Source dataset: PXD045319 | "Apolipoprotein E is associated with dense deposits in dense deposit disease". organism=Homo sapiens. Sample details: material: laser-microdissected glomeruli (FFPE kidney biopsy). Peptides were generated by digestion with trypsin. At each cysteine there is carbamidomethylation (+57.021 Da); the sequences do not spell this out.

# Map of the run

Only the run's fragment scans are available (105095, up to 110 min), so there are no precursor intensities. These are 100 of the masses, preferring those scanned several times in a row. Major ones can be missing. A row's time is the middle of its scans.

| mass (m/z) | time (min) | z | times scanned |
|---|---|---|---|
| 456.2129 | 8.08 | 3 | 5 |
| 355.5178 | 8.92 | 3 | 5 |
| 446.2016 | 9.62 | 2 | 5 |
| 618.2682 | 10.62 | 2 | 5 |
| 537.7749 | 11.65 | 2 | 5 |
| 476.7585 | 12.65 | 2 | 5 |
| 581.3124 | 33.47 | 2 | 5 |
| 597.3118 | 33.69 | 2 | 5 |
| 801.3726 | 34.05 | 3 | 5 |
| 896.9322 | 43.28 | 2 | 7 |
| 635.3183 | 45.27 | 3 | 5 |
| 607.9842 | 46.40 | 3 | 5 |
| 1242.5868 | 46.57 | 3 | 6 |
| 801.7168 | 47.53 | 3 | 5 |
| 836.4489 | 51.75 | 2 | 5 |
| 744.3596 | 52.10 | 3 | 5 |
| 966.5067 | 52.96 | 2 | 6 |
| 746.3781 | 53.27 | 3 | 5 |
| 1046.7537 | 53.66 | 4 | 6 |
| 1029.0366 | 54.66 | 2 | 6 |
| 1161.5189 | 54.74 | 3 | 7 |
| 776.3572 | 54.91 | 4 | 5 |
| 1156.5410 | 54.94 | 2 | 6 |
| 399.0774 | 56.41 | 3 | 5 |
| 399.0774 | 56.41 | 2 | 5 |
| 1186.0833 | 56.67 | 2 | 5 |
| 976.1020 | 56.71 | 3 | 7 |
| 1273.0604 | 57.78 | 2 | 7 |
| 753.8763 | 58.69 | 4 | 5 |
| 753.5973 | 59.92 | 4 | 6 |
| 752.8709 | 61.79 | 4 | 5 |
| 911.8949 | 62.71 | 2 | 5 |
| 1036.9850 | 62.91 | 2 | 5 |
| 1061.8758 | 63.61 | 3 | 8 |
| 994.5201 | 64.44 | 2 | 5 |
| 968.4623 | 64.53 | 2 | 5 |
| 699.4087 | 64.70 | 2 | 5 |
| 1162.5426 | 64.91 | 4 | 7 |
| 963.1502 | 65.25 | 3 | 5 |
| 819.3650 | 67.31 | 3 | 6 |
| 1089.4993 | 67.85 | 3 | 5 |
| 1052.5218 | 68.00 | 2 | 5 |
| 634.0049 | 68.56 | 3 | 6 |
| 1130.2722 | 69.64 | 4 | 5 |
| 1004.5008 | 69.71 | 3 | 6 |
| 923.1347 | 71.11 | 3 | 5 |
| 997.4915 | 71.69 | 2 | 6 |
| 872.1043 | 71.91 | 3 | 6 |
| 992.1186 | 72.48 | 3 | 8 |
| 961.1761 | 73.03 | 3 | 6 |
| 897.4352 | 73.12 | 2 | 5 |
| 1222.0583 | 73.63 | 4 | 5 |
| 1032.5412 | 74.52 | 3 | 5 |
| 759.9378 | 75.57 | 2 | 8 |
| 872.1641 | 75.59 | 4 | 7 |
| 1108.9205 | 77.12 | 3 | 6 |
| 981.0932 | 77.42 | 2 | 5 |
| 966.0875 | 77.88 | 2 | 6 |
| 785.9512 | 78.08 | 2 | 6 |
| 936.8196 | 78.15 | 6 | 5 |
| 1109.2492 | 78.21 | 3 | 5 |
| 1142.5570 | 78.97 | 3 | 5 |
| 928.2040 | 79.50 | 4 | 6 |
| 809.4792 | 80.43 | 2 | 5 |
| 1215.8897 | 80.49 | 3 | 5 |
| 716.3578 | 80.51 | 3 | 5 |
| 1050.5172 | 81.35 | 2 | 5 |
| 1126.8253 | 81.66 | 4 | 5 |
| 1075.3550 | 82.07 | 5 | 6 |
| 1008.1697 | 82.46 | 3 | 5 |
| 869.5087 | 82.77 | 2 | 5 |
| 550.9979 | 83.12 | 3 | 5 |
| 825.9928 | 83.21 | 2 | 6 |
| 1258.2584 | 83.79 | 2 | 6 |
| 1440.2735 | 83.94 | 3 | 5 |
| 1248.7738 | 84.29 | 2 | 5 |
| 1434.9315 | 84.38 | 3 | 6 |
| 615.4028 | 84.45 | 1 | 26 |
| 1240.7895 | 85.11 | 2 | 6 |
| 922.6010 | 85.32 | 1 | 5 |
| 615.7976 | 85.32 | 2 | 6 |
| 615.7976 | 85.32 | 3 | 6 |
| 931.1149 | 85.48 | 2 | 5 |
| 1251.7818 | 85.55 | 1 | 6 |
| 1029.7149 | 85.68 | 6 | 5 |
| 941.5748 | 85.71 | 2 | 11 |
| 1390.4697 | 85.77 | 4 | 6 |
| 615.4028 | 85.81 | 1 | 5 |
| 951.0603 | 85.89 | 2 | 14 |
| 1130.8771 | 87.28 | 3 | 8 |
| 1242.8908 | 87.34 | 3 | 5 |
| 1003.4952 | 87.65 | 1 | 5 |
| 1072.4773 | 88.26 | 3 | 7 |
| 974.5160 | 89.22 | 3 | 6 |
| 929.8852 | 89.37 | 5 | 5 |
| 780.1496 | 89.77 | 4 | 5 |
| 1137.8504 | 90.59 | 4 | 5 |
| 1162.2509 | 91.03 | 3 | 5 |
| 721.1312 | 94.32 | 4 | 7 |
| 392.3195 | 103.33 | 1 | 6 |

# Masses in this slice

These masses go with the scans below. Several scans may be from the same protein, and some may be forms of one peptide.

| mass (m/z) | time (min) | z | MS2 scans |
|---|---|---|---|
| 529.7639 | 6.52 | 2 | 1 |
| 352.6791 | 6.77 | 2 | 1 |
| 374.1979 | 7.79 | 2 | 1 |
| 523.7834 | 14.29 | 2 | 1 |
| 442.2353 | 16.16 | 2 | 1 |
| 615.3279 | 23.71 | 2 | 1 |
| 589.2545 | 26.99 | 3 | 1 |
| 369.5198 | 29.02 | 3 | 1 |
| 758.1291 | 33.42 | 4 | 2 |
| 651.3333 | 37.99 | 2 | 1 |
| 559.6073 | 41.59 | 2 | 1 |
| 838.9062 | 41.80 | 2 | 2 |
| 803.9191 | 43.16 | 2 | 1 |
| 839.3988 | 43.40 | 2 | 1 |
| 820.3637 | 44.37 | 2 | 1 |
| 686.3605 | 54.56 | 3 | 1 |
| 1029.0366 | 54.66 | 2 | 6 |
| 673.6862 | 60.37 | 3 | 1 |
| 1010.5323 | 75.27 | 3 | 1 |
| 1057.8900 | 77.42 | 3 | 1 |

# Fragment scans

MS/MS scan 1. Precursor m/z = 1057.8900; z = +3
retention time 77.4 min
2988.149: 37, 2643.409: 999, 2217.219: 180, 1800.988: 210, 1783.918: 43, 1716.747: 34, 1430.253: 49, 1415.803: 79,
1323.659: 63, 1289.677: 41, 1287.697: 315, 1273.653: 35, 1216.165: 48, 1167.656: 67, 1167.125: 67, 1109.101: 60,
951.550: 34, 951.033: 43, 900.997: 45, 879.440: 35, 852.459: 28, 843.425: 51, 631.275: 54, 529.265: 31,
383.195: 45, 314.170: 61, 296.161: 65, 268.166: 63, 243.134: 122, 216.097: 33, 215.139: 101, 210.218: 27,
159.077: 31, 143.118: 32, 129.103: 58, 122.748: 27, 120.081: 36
Identified fragments:
- F immonium, 120.081
- AS internal, 159.077
- a2, 215.139
- SQ internal, 216.097
- b2, 243.134
- b3-H2O, 296.161
- b3, 314.170
- b4-H2O, 383.195
- b5, 529.265
- PDVDGF internal, 631.275
- y17^2, 900.997
- y23^2, 1216.165
- y11, 1287.697
- y12, 1415.803
- y17, 1800.988
- y21, 2217.219
- y25, 2643.409
Hits:
#1 ELASQPDVDGFLVGGASLKPEFVDIINAK(+14.02)Q - 0.25
#2 ELASQPDVDGFLVGGASLKPE(+14.02)FVDIINAKQ - 0.05
#3 ELASQPDVDGFLVGGASLKPEFVD(+14.02)IINAKQ - 0.05
#4 another sequence or form - 0.65
The doubt is over which residue is modified.
Source protein: Triosephosphate isomerase (TPI1, P60174), if the peptide is right

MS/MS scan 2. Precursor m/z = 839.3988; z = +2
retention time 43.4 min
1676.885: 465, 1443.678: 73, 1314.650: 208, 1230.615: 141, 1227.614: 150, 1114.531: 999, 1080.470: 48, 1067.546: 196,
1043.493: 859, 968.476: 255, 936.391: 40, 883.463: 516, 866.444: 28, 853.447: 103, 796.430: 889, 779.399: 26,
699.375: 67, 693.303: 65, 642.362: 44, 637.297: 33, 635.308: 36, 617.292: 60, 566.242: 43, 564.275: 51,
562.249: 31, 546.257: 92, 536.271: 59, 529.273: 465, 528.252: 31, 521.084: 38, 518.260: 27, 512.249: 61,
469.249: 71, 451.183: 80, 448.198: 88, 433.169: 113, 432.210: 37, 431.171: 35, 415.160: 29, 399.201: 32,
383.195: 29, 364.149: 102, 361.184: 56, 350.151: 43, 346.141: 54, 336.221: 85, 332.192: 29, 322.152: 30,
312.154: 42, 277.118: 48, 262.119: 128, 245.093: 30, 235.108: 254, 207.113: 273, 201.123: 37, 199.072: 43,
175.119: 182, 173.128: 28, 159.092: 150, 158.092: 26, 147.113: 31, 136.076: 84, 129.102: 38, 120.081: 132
Identified fragments:
- F immonium, 120.081
- y1-NH3, 158.092
- SL-CO internal, 173.128
- y1, 175.119
- SL internal, 201.123
- a2, 207.113
- b2, 235.108
- FQ(+0.98) internal, 277.118
- b3-H2O, 346.141
- y3, 361.184
- b3, 364.149
- b4-H2O, 433.169
- b4, 451.183
- y5-NH3, 512.249
- y5, 529.273
- b5-H2O, 546.257
- b6-H2O, 617.292
- b6, 635.308
- y6, 642.362
- y7, 699.375
- y8-NH3, 779.399
- y8, 796.430
- y9-NH3, 866.444
- y9, 883.463
- y10, 1043.493
- y11, 1114.531
- y12, 1227.614
- y13, 1314.650
- y14, 1443.678
Hits:
#1 SFQ(+0.98)SLACSPGLPAADR - 0.99
Source protein: PDZ and LIM domain protein 2 (PDLIM2, Q96JY6)

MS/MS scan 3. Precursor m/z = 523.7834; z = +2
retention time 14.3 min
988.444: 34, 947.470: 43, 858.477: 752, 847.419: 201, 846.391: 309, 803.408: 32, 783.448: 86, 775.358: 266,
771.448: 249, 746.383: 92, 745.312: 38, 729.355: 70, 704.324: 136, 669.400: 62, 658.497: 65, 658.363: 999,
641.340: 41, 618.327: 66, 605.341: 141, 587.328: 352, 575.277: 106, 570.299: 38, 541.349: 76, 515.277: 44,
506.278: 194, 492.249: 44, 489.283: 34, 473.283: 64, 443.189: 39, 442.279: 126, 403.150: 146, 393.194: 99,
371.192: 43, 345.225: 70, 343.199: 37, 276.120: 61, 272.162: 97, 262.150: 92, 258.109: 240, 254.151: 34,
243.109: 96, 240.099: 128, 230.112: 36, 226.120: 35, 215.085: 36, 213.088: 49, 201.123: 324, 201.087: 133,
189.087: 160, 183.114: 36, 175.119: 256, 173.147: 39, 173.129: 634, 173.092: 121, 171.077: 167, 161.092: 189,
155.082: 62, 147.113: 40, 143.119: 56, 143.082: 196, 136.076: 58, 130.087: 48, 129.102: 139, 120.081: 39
Identified fragments:
- a2, 161.092
- b2-H2O, 171.077
- SI-CO internal, 173.129
- y1, 175.119
- SI-H2O internal, 183.114
- b2, 189.087
- SI internal, 201.123
- NQ internal, 243.109
- SIA-H2O internal, 254.151
- b3-H2O, 258.109
- SIA internal, 272.162
- b3, 276.120
- y3, 345.225
- b4-H2O, 371.192
- y4, 473.283
- parent-NH3^2, 515.277
- y5-NH3, 570.299
- y5, 587.328
- y6-NH3, 641.340
- y6, 658.363
- y7, 771.448
- y8, 858.477
Hits:
#1 STSIANQAVR - 0.99
Source protein: PDZ and LIM domain protein 2 (PDLIM2, Q96JY6)

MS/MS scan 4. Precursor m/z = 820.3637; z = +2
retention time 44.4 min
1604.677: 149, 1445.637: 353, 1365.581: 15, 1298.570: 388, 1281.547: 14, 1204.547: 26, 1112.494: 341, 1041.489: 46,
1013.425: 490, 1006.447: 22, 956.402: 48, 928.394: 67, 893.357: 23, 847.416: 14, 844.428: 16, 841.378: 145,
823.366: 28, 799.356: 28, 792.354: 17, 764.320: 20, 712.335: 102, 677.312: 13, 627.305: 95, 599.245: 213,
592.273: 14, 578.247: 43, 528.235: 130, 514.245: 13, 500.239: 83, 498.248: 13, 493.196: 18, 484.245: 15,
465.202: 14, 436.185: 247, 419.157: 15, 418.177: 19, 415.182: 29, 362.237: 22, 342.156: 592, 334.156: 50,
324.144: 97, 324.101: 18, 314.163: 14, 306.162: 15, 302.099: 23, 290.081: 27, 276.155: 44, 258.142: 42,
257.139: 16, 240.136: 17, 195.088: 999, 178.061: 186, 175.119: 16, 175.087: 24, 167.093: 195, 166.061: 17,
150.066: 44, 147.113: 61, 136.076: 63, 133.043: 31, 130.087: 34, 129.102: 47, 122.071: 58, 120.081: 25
Identified fragments:
- F immonium, 120.081
- y1-H2O, 129.102
- y1-NH3, 130.087
- C(cam) immonium, 133.043
- Y immonium, 136.076
- y1, 147.113
- a2, 167.093
- b2, 195.088
- y2-H2O, 258.142
- y2, 276.155
- CE internal, 290.081
- GDE internal, 302.099
- FW-CO internal, 306.162
- a3, 314.163
- YC internal, 324.101
- b3-H2O, 324.144
- FW internal, 334.156
- b3, 342.156
- GDEL internal, 415.182
- y3-H2O, 418.177
- y3-NH3, 419.157
- y3, 436.185
- a4, 500.239
- b4, 528.235
- y4, 599.245
- b5, 627.305
- y5, 712.335
- b7, 799.356
- y6-H2O, 823.366
- y6, 841.378
- b8, 928.394
- y7, 956.402
- y8, 1013.425
- b9, 1041.489
- y9, 1112.494
- b10, 1204.547
- y10-NH3, 1281.547
- y10, 1298.570
- y11, 1445.637
Hits:
#1 GHFWVGDELYCEK - 0.99
Source protein: PDZ and LIM domain protein 2 (PDLIM2, Q96JY6)

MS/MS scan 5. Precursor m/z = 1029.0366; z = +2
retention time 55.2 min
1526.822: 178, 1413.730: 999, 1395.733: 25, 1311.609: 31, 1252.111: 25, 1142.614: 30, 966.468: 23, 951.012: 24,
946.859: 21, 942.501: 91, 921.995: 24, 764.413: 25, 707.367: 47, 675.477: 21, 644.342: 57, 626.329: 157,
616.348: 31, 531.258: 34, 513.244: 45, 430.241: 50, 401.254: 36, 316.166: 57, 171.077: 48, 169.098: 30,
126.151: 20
Identified fragments:
- PA internal, 169.098
- y3-NH3, 316.166
- y4, 430.241
- b6-H2O, 513.244
- b6, 531.258
- a7, 616.348
- b7-H2O, 626.329
- b7, 644.342
- y14^2, 707.367
- y9, 942.501
- y11, 1142.614
- y14-H2O, 1395.733
- y14, 1413.730
- y15, 1526.822
Hits:
#1 GGTPAFLPSSLSPQSSLPASR - 0.90
Source protein: PDZ and LIM domain protein 2 (PDLIM2, Q96JY6)

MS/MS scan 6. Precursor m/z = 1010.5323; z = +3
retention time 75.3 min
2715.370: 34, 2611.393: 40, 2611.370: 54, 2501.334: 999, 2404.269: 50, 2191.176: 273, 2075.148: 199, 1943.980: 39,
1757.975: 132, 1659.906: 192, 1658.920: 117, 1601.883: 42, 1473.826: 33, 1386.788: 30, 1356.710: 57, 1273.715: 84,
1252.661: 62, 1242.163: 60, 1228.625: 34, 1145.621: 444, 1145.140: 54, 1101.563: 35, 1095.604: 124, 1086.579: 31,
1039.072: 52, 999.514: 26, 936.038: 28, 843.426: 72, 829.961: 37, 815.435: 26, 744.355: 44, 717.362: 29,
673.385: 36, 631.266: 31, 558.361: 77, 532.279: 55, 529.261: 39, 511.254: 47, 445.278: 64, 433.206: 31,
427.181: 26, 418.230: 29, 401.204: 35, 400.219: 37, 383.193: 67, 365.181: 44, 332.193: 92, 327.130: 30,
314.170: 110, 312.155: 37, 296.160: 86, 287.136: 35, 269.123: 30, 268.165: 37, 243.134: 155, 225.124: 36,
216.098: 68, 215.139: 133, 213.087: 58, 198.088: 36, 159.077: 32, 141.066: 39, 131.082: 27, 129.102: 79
Identified fragments:
- y1-H2O, 129.102
- AS-CO internal, 131.082
- AS-H2O internal, 141.066
- AS internal, 159.077
- SQ-H2O internal, 198.088
- PD internal, 213.087
- a2, 215.139
- SQ internal, 216.098
- b2-H2O, 225.124
- b2, 243.134
- ASQ-H2O internal, 269.123
- ASQ internal, 287.136
- b3-H2O, 296.160
- PDV internal, 312.155
- b3, 314.170
- y3, 332.193
- b4-H2O, 383.193
- LASQ internal, 400.219
- b4, 401.204
- PDVD internal, 427.181
- DGFL internal, 433.206
- y4, 445.278
- b5-H2O, 511.254
- b5, 529.261
- y5, 558.361
- y6, 673.385
- y16^2, 829.961
- y18^2, 936.038
- y21-H2O^2, 1086.579
- y21^2, 1095.604
- y22^2, 1145.140
- y10, 1145.621
- y24-H2O^2, 1242.163
- y11, 1273.715
- y12, 1386.788
- y13, 1473.826
- y15, 1601.883
- y16, 1658.920
- y17, 1757.975
- y20, 2075.148
- y23, 2404.269
- y24, 2501.334
- y25-H2O, 2611.370
Hits:
#1 ELASQPDVDGFLVGGASLKPEFVDIINAK - 0.99
Source protein: Triosephosphate isomerase (TPI1, P60174)

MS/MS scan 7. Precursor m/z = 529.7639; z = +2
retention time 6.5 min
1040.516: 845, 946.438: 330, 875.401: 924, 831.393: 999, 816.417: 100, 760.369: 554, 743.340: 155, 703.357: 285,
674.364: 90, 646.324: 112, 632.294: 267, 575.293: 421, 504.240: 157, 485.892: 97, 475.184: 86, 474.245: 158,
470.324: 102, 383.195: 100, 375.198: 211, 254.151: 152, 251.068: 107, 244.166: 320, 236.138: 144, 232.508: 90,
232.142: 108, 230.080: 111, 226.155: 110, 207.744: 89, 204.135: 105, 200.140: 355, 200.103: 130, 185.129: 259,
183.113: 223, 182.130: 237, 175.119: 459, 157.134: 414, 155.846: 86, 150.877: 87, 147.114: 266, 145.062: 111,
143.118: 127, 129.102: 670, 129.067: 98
Identified fragments:
- y1, 175.119
- a2, 200.140
- y3, 375.198
- y4, 504.240
- y5, 632.294
- y7, 831.393
Hits:
#1 QVAQQEAER - 0.90
Source protein: Prohibitin 1 (PHB1, P35232)

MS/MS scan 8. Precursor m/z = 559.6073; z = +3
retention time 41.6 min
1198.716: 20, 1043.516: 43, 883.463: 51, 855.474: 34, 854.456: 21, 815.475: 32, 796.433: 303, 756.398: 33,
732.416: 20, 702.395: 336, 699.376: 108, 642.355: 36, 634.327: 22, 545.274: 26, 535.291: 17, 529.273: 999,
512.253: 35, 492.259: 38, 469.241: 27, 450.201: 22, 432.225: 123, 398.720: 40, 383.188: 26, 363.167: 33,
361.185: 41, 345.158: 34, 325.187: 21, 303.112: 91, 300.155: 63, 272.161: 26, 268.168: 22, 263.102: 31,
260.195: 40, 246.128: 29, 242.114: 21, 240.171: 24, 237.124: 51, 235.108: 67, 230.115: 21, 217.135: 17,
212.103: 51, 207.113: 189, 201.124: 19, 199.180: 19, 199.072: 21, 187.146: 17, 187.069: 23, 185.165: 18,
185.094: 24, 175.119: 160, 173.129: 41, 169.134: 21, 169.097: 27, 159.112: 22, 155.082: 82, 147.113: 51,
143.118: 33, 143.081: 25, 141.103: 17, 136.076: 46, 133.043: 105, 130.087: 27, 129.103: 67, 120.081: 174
Against scan 2, this peptide measures about 0.98 Da lighter. Recurring here: scan 2's b2, y1, y3, y5, y6, y7, y8 and y9. Moved by the same mass: scan 2's b3 to 363.167, b4 to 450.201, b6 to 634.327.
Identified fragments:
- F immonium, 120.081
- C(cam) immonium, 133.043
- PA-CO internal, 141.103
- AA internal, 143.081
- PG internal, 155.082
- PA internal, 169.097
- SL-CO internal, 173.129
- y1, 175.119
- SP internal, 185.094
- SL internal, 201.124
- a2, 207.113
- b2, 235.108
- SPG internal, 242.114
- PGL internal, 268.168
- SLA internal, 272.161
- b3-H2O, 345.158
- y3, 361.185
- b3, 363.167
- y8^2, 398.720
- y4, 432.225
- b4, 450.201
- y5-NH3, 512.253
- y5, 529.273
- b5-H2O, 545.274
- b6, 634.327
- y6, 642.355
- y7, 699.376
- y8, 796.433
- y9, 883.463
Hits:
#1 SFQSLACSPGLPAADR - 0.99
Source protein: PDZ and LIM domain protein 2 (PDLIM2, Q96JY6)

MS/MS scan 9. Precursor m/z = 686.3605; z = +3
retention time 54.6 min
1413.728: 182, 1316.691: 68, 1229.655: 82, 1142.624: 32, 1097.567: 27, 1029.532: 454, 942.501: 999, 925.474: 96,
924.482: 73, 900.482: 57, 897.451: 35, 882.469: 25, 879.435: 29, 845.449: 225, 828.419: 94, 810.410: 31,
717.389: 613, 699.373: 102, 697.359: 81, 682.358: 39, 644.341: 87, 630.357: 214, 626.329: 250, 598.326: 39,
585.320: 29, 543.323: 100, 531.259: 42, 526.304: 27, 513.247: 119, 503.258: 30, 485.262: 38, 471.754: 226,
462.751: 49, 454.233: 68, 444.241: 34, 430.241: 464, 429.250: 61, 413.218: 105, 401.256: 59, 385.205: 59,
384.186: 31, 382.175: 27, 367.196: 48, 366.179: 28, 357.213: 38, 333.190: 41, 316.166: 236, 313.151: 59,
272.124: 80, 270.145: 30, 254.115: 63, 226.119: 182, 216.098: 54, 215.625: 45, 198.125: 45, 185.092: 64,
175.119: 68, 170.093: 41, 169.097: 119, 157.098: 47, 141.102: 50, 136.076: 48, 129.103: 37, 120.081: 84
The same neutral mass as scan 5, in a different charge state. Shared peaks include that scan's b6, b7, y4, y9, y11 and y14.
Identified fragments:
- F immonium, 120.081
- PA-CO internal, 141.102
- PS-CO internal, 157.098
- PA internal, 169.097
- y1, 175.119
- PS internal, 185.092
- PQ-CO internal, 198.125
- y4^2, 215.625
- b3, 216.098
- PQ internal, 226.119
- PSS-H2O internal, 254.115
- TPA internal, 270.145
- PSS internal, 272.124
- b4, 313.151
- y3-NH3, 316.166
- y3, 333.190
- b5-H2O, 366.179
- b5, 384.186
- y4-NH3, 413.218
- PAFL internal, 429.250
- y4, 430.241
- y9-H2O^2, 462.751
- y9^2, 471.754
- a6, 503.258
- b6-H2O, 513.247
- y5-NH3, 526.304
- b6, 531.259
- y5, 543.323
- b7-H2O, 626.329
- y6, 630.357
- b7, 644.341
- y7-H2O, 699.373
- y7, 717.389
- b9-H2O, 810.410
- b9, 828.419
- y8, 845.449
- b10-H2O, 897.451
- y9-H2O, 924.482
- y9-NH3, 925.474
- y9, 942.501
- y10, 1029.532
- b12-H2O, 1097.567
- y11, 1142.624
- y12, 1229.655
- y13, 1316.691
- y14, 1413.728
Hits:
#1 GGTPAFLPSSLSPQSSLPASR - 0.99
Source protein: PDZ and LIM domain protein 2 (PDLIM2, Q96JY6)

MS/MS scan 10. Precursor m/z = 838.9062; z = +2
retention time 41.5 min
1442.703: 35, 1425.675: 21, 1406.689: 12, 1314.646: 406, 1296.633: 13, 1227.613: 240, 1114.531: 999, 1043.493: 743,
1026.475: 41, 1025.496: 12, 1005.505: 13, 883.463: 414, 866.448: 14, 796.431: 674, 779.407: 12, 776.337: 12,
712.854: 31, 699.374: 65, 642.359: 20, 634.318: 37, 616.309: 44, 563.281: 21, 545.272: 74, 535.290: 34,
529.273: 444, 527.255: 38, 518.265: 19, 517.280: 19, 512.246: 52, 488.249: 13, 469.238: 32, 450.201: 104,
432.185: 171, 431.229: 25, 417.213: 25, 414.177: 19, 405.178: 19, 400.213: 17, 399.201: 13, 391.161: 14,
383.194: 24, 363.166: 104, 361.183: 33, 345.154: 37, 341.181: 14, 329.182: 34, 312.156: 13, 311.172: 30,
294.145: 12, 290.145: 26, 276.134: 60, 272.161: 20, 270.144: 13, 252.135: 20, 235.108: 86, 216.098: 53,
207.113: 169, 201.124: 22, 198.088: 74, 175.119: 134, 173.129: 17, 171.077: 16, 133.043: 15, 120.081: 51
The same neutral mass as scan 8, in a different charge state and at about the same time. Recurring here: that scan's b6, y1, y3, y5, y6, y7, y8 and y9.
Identified fragments:
- F immonium, 120.081
- C(cam) immonium, 133.043
- SL-CO internal, 173.129
- y1, 175.119
- QS-H2O internal, 198.088
- SL internal, 201.124
- a2, 207.113
- QS internal, 216.098
- b2, 235.108
- SLA internal, 272.161
- FQ internal, 276.134
- y2, 290.145
- QSL-H2O internal, 311.172
- QSL internal, 329.182
- b3-H2O, 345.154
- y3, 361.183
- b3, 363.166
- b4-H2O, 432.185
- b4, 450.201
- y5-NH3, 512.246
- y5, 529.273
- a5, 535.290
- b5-H2O, 545.272
- b5, 563.281
- b6-H2O, 616.309
- b6, 634.318
- y6, 642.359
- y7, 699.374
- y14-H2O^2, 712.854
- b7-H2O, 776.337
- y8-NH3, 779.407
- y8, 796.431
- y9, 883.463
- y10-NH3, 1026.475
- y10, 1043.493
- y11, 1114.531
- y12, 1227.613
- y13-H2O, 1296.633
- y13, 1314.646
- y14-NH3, 1425.675
- y14, 1442.703
Hits:
#1 SFQSLACSPGLPAADR - 0.99
Source protein: PDZ and LIM domain protein 2 (PDLIM2, Q96JY6)

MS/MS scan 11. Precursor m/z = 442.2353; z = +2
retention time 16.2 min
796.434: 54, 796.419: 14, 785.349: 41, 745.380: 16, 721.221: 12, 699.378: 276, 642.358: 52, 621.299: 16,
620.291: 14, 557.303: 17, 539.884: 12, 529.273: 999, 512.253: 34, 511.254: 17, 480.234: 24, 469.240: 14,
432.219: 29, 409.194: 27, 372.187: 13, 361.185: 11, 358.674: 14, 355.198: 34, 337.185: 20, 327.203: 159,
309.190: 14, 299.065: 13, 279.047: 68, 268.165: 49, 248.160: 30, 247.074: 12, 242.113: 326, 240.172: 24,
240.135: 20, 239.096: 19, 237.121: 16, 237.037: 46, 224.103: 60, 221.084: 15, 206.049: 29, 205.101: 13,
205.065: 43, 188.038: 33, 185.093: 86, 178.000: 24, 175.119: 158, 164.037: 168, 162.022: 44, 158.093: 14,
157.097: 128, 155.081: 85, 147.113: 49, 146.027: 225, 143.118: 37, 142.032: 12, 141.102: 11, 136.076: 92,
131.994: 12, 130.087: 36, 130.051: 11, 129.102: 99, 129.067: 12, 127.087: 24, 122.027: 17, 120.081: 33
Against scan 10, this peptide measures about 793.34 Da lighter. The peaks in common include that scan's y1, y3, y5, y6, y7 and y8.
Identified fragments:
- PG-CO internal, 127.087
- PG internal, 155.081
- a2, 157.097
- y1-NH3, 158.093
- y1, 175.119
- b2, 185.093
- b3-H2O, 224.103
- PAA internal, 240.135
- b3, 242.113
- PGL internal, 268.165
- a4, 327.203
- b4-H2O, 337.185
- b4, 355.198
- y3, 361.185
- y4, 432.219
- y5-NH3, 512.253
- y5, 529.273
- y6, 642.358
- y7, 699.378
- y8, 796.434
Hits:
#1 SPGLPAADR - 0.99
Source protein: PDZ and LIM domain protein 2 (PDLIM2, Q96JY6)

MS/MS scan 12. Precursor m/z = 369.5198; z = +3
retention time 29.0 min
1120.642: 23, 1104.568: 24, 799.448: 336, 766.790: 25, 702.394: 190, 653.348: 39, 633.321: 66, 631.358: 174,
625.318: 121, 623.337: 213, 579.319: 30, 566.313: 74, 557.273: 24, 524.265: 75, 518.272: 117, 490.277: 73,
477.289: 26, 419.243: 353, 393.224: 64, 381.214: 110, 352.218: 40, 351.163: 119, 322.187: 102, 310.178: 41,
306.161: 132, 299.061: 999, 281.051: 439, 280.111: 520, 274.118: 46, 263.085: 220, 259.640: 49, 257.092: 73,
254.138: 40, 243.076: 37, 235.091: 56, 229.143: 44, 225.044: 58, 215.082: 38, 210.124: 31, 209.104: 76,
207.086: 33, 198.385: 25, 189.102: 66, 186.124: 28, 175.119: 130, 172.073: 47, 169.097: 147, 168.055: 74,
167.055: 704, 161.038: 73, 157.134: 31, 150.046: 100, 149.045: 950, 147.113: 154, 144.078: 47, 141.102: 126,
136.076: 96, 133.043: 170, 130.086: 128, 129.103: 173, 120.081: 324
Identified fragments:
- F immonium, 120.081
- y1-H2O, 129.103
- y1-NH3, 130.086
- a1, 133.043
- Y immonium, 136.076
- y1, 147.113
- y4^2, 259.640
- a2, 280.111
- y2, 310.178
- AIH internal, 322.187
- y3, 381.214
- AIHA internal, 393.224
- PAIH internal, 419.243
- PAIHA internal, 490.277
- y4, 518.272
- y5, 631.358
- y6, 702.394
- y7, 799.448
Hits:
#1 CFPAIHAYK - 0.99
Source protein: Choline transporter-like protein 2 (SLC44A2, Q8IWA5)

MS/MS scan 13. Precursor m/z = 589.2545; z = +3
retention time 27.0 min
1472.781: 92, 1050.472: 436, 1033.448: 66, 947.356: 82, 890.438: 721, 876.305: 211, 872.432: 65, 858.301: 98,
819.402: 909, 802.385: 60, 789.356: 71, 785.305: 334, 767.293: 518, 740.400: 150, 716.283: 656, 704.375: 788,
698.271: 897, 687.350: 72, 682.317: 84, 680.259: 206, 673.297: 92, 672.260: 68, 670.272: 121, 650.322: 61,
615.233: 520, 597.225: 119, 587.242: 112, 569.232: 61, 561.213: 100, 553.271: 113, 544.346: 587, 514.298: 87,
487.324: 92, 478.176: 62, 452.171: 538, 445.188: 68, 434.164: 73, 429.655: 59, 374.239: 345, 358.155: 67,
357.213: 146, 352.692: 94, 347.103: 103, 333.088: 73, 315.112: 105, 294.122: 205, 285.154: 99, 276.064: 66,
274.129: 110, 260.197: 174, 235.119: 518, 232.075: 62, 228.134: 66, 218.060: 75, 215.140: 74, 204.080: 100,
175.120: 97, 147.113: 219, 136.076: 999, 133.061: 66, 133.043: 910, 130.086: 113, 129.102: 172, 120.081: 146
Identified fragments:
- y1-H2O, 129.102
- y1-NH3, 130.086
- C(cam) immonium, 133.043
- Y immonium, 136.076
- y1, 147.113
- CA-CO internal, 204.080
- GC internal, 218.060
- LN internal, 228.134
- CA internal, 232.075
- b2, 235.119
- y2, 260.197
- b3-H2O, 274.129
- DC internal, 276.064
- GLN internal, 285.154
- PGC internal, 315.112
- DCG internal, 333.088
- CAD internal, 347.103
- y6^2, 352.692
- y3-NH3, 357.213
- y3, 374.239
- b7-H2O^2, 429.655
- b4-H2O, 434.164
- CGLN internal, 445.188
- b4, 452.171
- PGCY internal, 478.176
- y4, 487.324
- y5, 544.346
- a5, 587.242
- b5-H2O, 597.225
- b5, 615.233
- y6-NH3, 687.350
- b6-H2O, 698.271
- y6, 704.375
- b6, 716.283
- y7, 819.402
- b7-H2O, 858.301
- y8-H2O, 872.432
- b7, 876.305
- y8, 890.438
- b8, 947.356
- y9-NH3, 1033.448
- y9, 1050.472
Hits:
#1 HPGCYTCADCGLNLK - 0.99
Source protein: PDZ and LIM domain protein 2 (PDLIM2, Q96JY6)

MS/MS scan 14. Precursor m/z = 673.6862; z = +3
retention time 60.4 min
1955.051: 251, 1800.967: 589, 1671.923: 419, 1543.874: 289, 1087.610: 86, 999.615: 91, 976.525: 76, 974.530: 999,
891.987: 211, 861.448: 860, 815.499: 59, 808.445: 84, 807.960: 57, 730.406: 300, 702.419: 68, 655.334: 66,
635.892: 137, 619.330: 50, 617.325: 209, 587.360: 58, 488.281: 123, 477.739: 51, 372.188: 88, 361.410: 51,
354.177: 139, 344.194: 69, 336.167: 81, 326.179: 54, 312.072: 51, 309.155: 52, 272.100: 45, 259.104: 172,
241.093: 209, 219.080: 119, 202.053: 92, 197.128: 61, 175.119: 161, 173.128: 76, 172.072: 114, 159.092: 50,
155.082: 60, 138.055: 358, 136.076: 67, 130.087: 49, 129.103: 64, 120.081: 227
Identified fragments:
- b2-CH4SO, 155.082
- y1, 175.119
- b2, 219.080
- y11^2, 635.892
- y6, 702.419
- y15^2, 807.960
- y7, 815.499
- y17-H2O^2, 891.987
- y9, 999.615
- y14, 1543.874
- y16, 1671.923
- y17, 1800.967
Hits:
#1 AM(+15.99)EGAGTDEK(+14.02)ALIEILATR - 0.70
#2 AM(+15.99)EGAGTDE(+14.02)KALIEILATR - 0.20
The doubt is over which residue is modified.
Source protein: Annexin A6 (ANXA6, P08133)

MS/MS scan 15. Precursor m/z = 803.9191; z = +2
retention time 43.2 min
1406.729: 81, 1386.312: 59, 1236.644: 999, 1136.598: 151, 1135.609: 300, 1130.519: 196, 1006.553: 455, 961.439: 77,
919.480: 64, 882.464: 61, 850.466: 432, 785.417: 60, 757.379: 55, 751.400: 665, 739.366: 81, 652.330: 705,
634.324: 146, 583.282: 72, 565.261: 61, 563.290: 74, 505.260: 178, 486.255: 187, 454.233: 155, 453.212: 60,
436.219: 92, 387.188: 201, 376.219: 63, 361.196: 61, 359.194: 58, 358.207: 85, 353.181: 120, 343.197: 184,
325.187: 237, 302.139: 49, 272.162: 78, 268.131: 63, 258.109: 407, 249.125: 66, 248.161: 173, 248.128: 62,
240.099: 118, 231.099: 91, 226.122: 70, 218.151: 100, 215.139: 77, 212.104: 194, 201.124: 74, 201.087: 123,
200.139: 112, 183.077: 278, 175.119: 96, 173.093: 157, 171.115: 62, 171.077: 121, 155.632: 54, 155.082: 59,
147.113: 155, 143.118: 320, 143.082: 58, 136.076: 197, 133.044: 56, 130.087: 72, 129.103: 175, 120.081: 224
Identified fragments:
- F immonium, 120.081
- y1-H2O, 129.103
- y1-NH3, 130.087
- y1, 147.113
- a2, 173.093
- b2-H2O, 183.077
- b2, 201.087
- IT internal, 215.139
- TE internal, 231.099
- b3-H2O, 240.099
- y2, 248.161
- b3, 258.109
- GIT internal, 272.162
- AGIT internal, 343.197
- b4-H2O, 353.181
- y3-H2O, 358.207
- y3-NH3, 359.194
- y3, 376.219
- TEK(+27.99) internal, 387.188
- b5-H2O, 454.233
- TEK(+27.99)V internal, 486.255
- y4, 505.260
- y5-H2O, 634.324
- y5, 652.330
- b7-H2O, 739.366
- y6, 751.400
- b7, 757.379
- y7, 850.466
- y8, 1006.553
- y9, 1135.609
- y10, 1236.644
Hits:
#1 EAGITEK(+27.99)VVFEQTK - 0.90
Source protein: Triosephosphate isomerase (TPI1, P60174)

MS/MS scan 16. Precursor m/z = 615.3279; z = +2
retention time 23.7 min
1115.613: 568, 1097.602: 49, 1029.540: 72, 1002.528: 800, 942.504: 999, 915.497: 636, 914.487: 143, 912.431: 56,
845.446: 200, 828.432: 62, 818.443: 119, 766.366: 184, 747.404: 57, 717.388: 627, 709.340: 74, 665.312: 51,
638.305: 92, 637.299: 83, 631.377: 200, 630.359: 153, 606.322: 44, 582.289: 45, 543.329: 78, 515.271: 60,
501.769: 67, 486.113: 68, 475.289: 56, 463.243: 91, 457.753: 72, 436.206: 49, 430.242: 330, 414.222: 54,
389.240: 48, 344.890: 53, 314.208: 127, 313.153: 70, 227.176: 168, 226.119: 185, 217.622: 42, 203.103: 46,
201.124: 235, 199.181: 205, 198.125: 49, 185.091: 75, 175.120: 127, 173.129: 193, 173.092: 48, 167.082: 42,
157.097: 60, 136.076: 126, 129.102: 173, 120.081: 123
Compared with scan 9, this peptide measures about 827.42 Da lighter. Shared peaks include scan 9's y1, y4, y5, y6, y7, y8, y9 and y10.
Identified fragments:
- a2, 173.129
- y1, 175.120
- b2, 201.124
- SPQ internal, 313.153
- y8-H2O^2, 414.222
- y4, 430.242
- y9-NH3^2, 463.243
- y10^2, 515.271
- y5, 543.329
- b6-H2O, 582.289
- parent-H2O^2, 606.322
- y6, 630.359
- y7, 717.388
- y8-NH3, 828.432
- y8, 845.446
- y9, 942.504
- y10, 1029.540
Hits:
#1 SLSPQSSLPASR - 0.99
Source protein: PDZ and LIM domain protein 2 (PDLIM2, Q96JY6)

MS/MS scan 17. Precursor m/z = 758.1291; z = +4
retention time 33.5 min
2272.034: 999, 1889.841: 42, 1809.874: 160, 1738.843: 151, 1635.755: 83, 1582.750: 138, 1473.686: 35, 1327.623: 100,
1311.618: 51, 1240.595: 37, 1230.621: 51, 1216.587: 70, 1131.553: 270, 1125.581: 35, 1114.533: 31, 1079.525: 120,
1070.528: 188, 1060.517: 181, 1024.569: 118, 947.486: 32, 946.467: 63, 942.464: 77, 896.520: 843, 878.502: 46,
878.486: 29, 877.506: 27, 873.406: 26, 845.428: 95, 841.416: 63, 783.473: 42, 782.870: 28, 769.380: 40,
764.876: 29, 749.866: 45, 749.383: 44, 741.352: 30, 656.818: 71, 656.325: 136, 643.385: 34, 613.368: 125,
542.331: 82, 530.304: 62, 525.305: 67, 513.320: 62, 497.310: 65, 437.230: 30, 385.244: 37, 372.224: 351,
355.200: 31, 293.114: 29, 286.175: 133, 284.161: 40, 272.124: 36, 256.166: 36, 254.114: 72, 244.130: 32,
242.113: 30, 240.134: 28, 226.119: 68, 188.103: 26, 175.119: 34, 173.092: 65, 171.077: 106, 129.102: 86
Identified fragments: none made
Hits: unidentified

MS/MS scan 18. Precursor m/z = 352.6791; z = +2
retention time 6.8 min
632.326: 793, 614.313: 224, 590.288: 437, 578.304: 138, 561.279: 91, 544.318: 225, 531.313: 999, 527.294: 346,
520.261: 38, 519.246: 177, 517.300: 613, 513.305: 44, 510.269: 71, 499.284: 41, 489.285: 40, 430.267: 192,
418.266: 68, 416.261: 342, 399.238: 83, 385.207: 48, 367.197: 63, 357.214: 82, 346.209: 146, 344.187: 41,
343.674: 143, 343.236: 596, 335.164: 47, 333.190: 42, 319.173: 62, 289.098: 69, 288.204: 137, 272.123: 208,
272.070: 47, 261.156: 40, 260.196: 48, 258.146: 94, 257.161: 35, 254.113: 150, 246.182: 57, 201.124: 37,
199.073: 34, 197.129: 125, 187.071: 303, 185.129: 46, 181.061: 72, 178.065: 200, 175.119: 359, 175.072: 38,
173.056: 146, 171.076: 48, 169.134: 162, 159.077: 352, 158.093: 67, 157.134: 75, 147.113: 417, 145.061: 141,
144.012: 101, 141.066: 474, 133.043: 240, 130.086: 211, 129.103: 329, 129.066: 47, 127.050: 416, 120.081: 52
Identified fragments:
- a1, 133.043
- y1-NH3, 158.093
- y1, 175.119
- b3, 289.098
- parent-H2O^2, 343.674
- y4-NH3, 399.238
- y4, 416.261
- y6-NH3, 527.294
- y6, 544.318
Hits:
#1 CGALAGR - 0.70
#2 another sequence or form - 0.30
Source protein: Isoform 4 of Ribosomal protein S6 kinase-like 1 (RPS6KL1, Q9Y6S9-4), if the peptide is right

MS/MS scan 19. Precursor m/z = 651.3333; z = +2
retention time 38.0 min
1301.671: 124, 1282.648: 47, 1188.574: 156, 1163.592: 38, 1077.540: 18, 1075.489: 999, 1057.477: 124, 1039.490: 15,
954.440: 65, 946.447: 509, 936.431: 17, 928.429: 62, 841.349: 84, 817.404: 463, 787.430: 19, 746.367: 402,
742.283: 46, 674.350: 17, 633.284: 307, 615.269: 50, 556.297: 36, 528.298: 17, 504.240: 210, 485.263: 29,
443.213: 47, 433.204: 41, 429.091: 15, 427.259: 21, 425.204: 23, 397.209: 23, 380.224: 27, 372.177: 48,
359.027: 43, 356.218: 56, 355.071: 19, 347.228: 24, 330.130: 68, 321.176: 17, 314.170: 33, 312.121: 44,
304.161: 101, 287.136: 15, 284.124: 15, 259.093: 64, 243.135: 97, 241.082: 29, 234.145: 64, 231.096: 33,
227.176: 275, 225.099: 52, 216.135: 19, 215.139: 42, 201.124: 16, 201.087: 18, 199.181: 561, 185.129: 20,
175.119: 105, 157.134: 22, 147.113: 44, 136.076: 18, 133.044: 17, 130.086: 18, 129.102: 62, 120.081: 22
Identified fragments:
- AL-CO internal, 157.134
- y1, 175.119
- AL internal, 185.129
- a2, 199.181
- EA internal, 201.087
- LQ(+0.98)-CO internal, 215.139
- b2, 227.176
- Q(+0.98)E-CO internal, 231.096
- Q(+0.98)E-H2O internal, 241.082
- LQ(+0.98) internal, 243.135
- Q(+0.98)E internal, 259.093
- y2-NH3, 287.136
- y2, 304.161
- Q(+0.98)EA-H2O internal, 312.121
- EAL internal, 314.170
- Q(+0.98)EA internal, 330.130
- b3, 356.218
- LQ(+0.98)E internal, 372.177
- y3, 433.204
- LQ(+0.98)EA internal, 443.213
- b4, 485.263
- y4, 504.240
- a5, 528.298
- b5, 556.297
- y5-H2O, 615.269
- y5, 633.284
- y6, 746.367
- y7, 817.404
- y8-H2O, 928.429
- y8, 946.447
- y9-H2O, 1057.477
- y9, 1075.489
- y10, 1188.574
Hits:
#1 LLQ(+0.98)EALEAEER - 0.99
Source protein: PDZ and LIM domain protein 2 (PDLIM2, Q96JY6)

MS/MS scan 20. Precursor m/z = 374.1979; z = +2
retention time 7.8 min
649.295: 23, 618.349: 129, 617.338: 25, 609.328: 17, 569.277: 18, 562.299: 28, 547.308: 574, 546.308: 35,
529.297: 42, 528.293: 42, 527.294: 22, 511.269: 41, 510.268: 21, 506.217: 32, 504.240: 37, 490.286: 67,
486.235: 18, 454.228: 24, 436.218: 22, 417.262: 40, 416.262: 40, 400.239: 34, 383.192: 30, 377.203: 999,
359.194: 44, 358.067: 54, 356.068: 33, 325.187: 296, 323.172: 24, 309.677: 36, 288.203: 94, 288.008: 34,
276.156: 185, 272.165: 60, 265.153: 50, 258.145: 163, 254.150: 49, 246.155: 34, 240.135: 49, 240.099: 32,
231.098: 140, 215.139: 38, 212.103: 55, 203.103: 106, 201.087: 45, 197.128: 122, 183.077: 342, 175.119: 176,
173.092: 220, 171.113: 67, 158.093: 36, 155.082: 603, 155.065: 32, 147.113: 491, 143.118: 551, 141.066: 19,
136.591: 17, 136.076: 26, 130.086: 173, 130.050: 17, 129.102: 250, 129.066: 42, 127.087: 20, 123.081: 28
Relative to scan 15, the neutral mass is about 859.44 Da lighter. Shared peaks include that scan's b2 and y1. Moved by the same mass: that scan's y10 to 377.203 (y3 here).
Identified fragments:
- AG internal, 129.066
- y1-H2O, 129.102
- y1-NH3, 130.086
- GI-CO internal, 143.118
- y1, 147.113
- GI internal, 171.113
- a2, 173.092
- b2-H2O, 183.077
- IT-H2O internal, 197.128
- b2, 201.087
- TE-CO internal, 203.103
- IT internal, 215.139
- TE internal, 231.098
- b3-H2O, 240.099
- y2-H2O, 258.145
- y5-H2O^2, 265.153
- y2, 276.156
- y6^2, 309.677
- y3-H2O, 359.194
- y3, 377.203
- b5-H2O, 454.228
- y4, 490.286
- y5-H2O, 529.297
- y5, 547.308
- y6, 618.349
Hits:
#1 EAGITEK - 0.99
Source protein: Triosephosphate isomerase (TPI1, P60174)

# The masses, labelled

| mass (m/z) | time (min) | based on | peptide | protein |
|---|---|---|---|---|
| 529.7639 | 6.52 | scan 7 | QVAQQEAER | PHB1 |
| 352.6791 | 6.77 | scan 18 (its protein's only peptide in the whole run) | CGALAGR (uncertain) | RPS6KL1, if the peptide is right (rests on one peptide) |
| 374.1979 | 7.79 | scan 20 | EAGITEK | TPI1 |
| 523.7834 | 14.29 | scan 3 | STSIANQAVR | PDLIM2 |
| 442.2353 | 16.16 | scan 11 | SPGLPAADR | PDLIM2 |
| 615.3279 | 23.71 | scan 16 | SLSPQSSLPASR | PDLIM2 |
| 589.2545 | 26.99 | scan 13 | HPGCYTCADCGLNLK | PDLIM2 |
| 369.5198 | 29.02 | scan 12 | CFPAIHAYK | SLC44A2 |
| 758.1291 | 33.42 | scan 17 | unknown | - |
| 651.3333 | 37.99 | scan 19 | LLQ(+0.98)EALEAEER | PDLIM2 |
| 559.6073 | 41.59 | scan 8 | SFQSLACSPGLPAADR | PDLIM2 |
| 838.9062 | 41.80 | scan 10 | SFQSLACSPGLPAADR | PDLIM2 |
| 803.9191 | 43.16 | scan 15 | EAGITEK(+27.99)VVFEQTK | TPI1 |
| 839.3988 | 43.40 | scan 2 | SFQ(+0.98)SLACSPGLPAADR | PDLIM2 |
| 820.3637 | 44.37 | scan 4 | GHFWVGDELYCEK | PDLIM2 |
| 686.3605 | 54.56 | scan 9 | GGTPAFLPSSLSPQSSLPASR | PDLIM2 |
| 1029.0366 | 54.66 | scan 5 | GGTPAFLPSSLSPQSSLPASR | PDLIM2 |
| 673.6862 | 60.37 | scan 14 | AM(+15.99)EGAGTDEK(+14.02)ALIEILATR (site uncertain) | ANXA6 |
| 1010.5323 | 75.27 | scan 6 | ELASQPDVDGFLVGGASLKPEFVDIINAK | TPI1 |
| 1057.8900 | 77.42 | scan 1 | ELASQPDVDGFLVGGASLKPEFVDIINAK(+14.02)Q (only a guess) | TPI1, if the peptide is right |

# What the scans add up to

- Scans 2, 3, 4, 5, 8, 9, 10, 11, 13, 16 and 19: 8 peptides of PDZ and LIM domain protein 2 (PDLIM2, Q96JY6). These scans cover residues 154-169, 244-275, 290-299, 307-321 and 324-336 of its 352 residues.
- Scans 6, 15 and 20: 3 peptides of Triosephosphate isomerase (TPI1, P60174). These scans cover residues 136-149 and 220-248 of its 249 residues. Scan 1 may belong here too.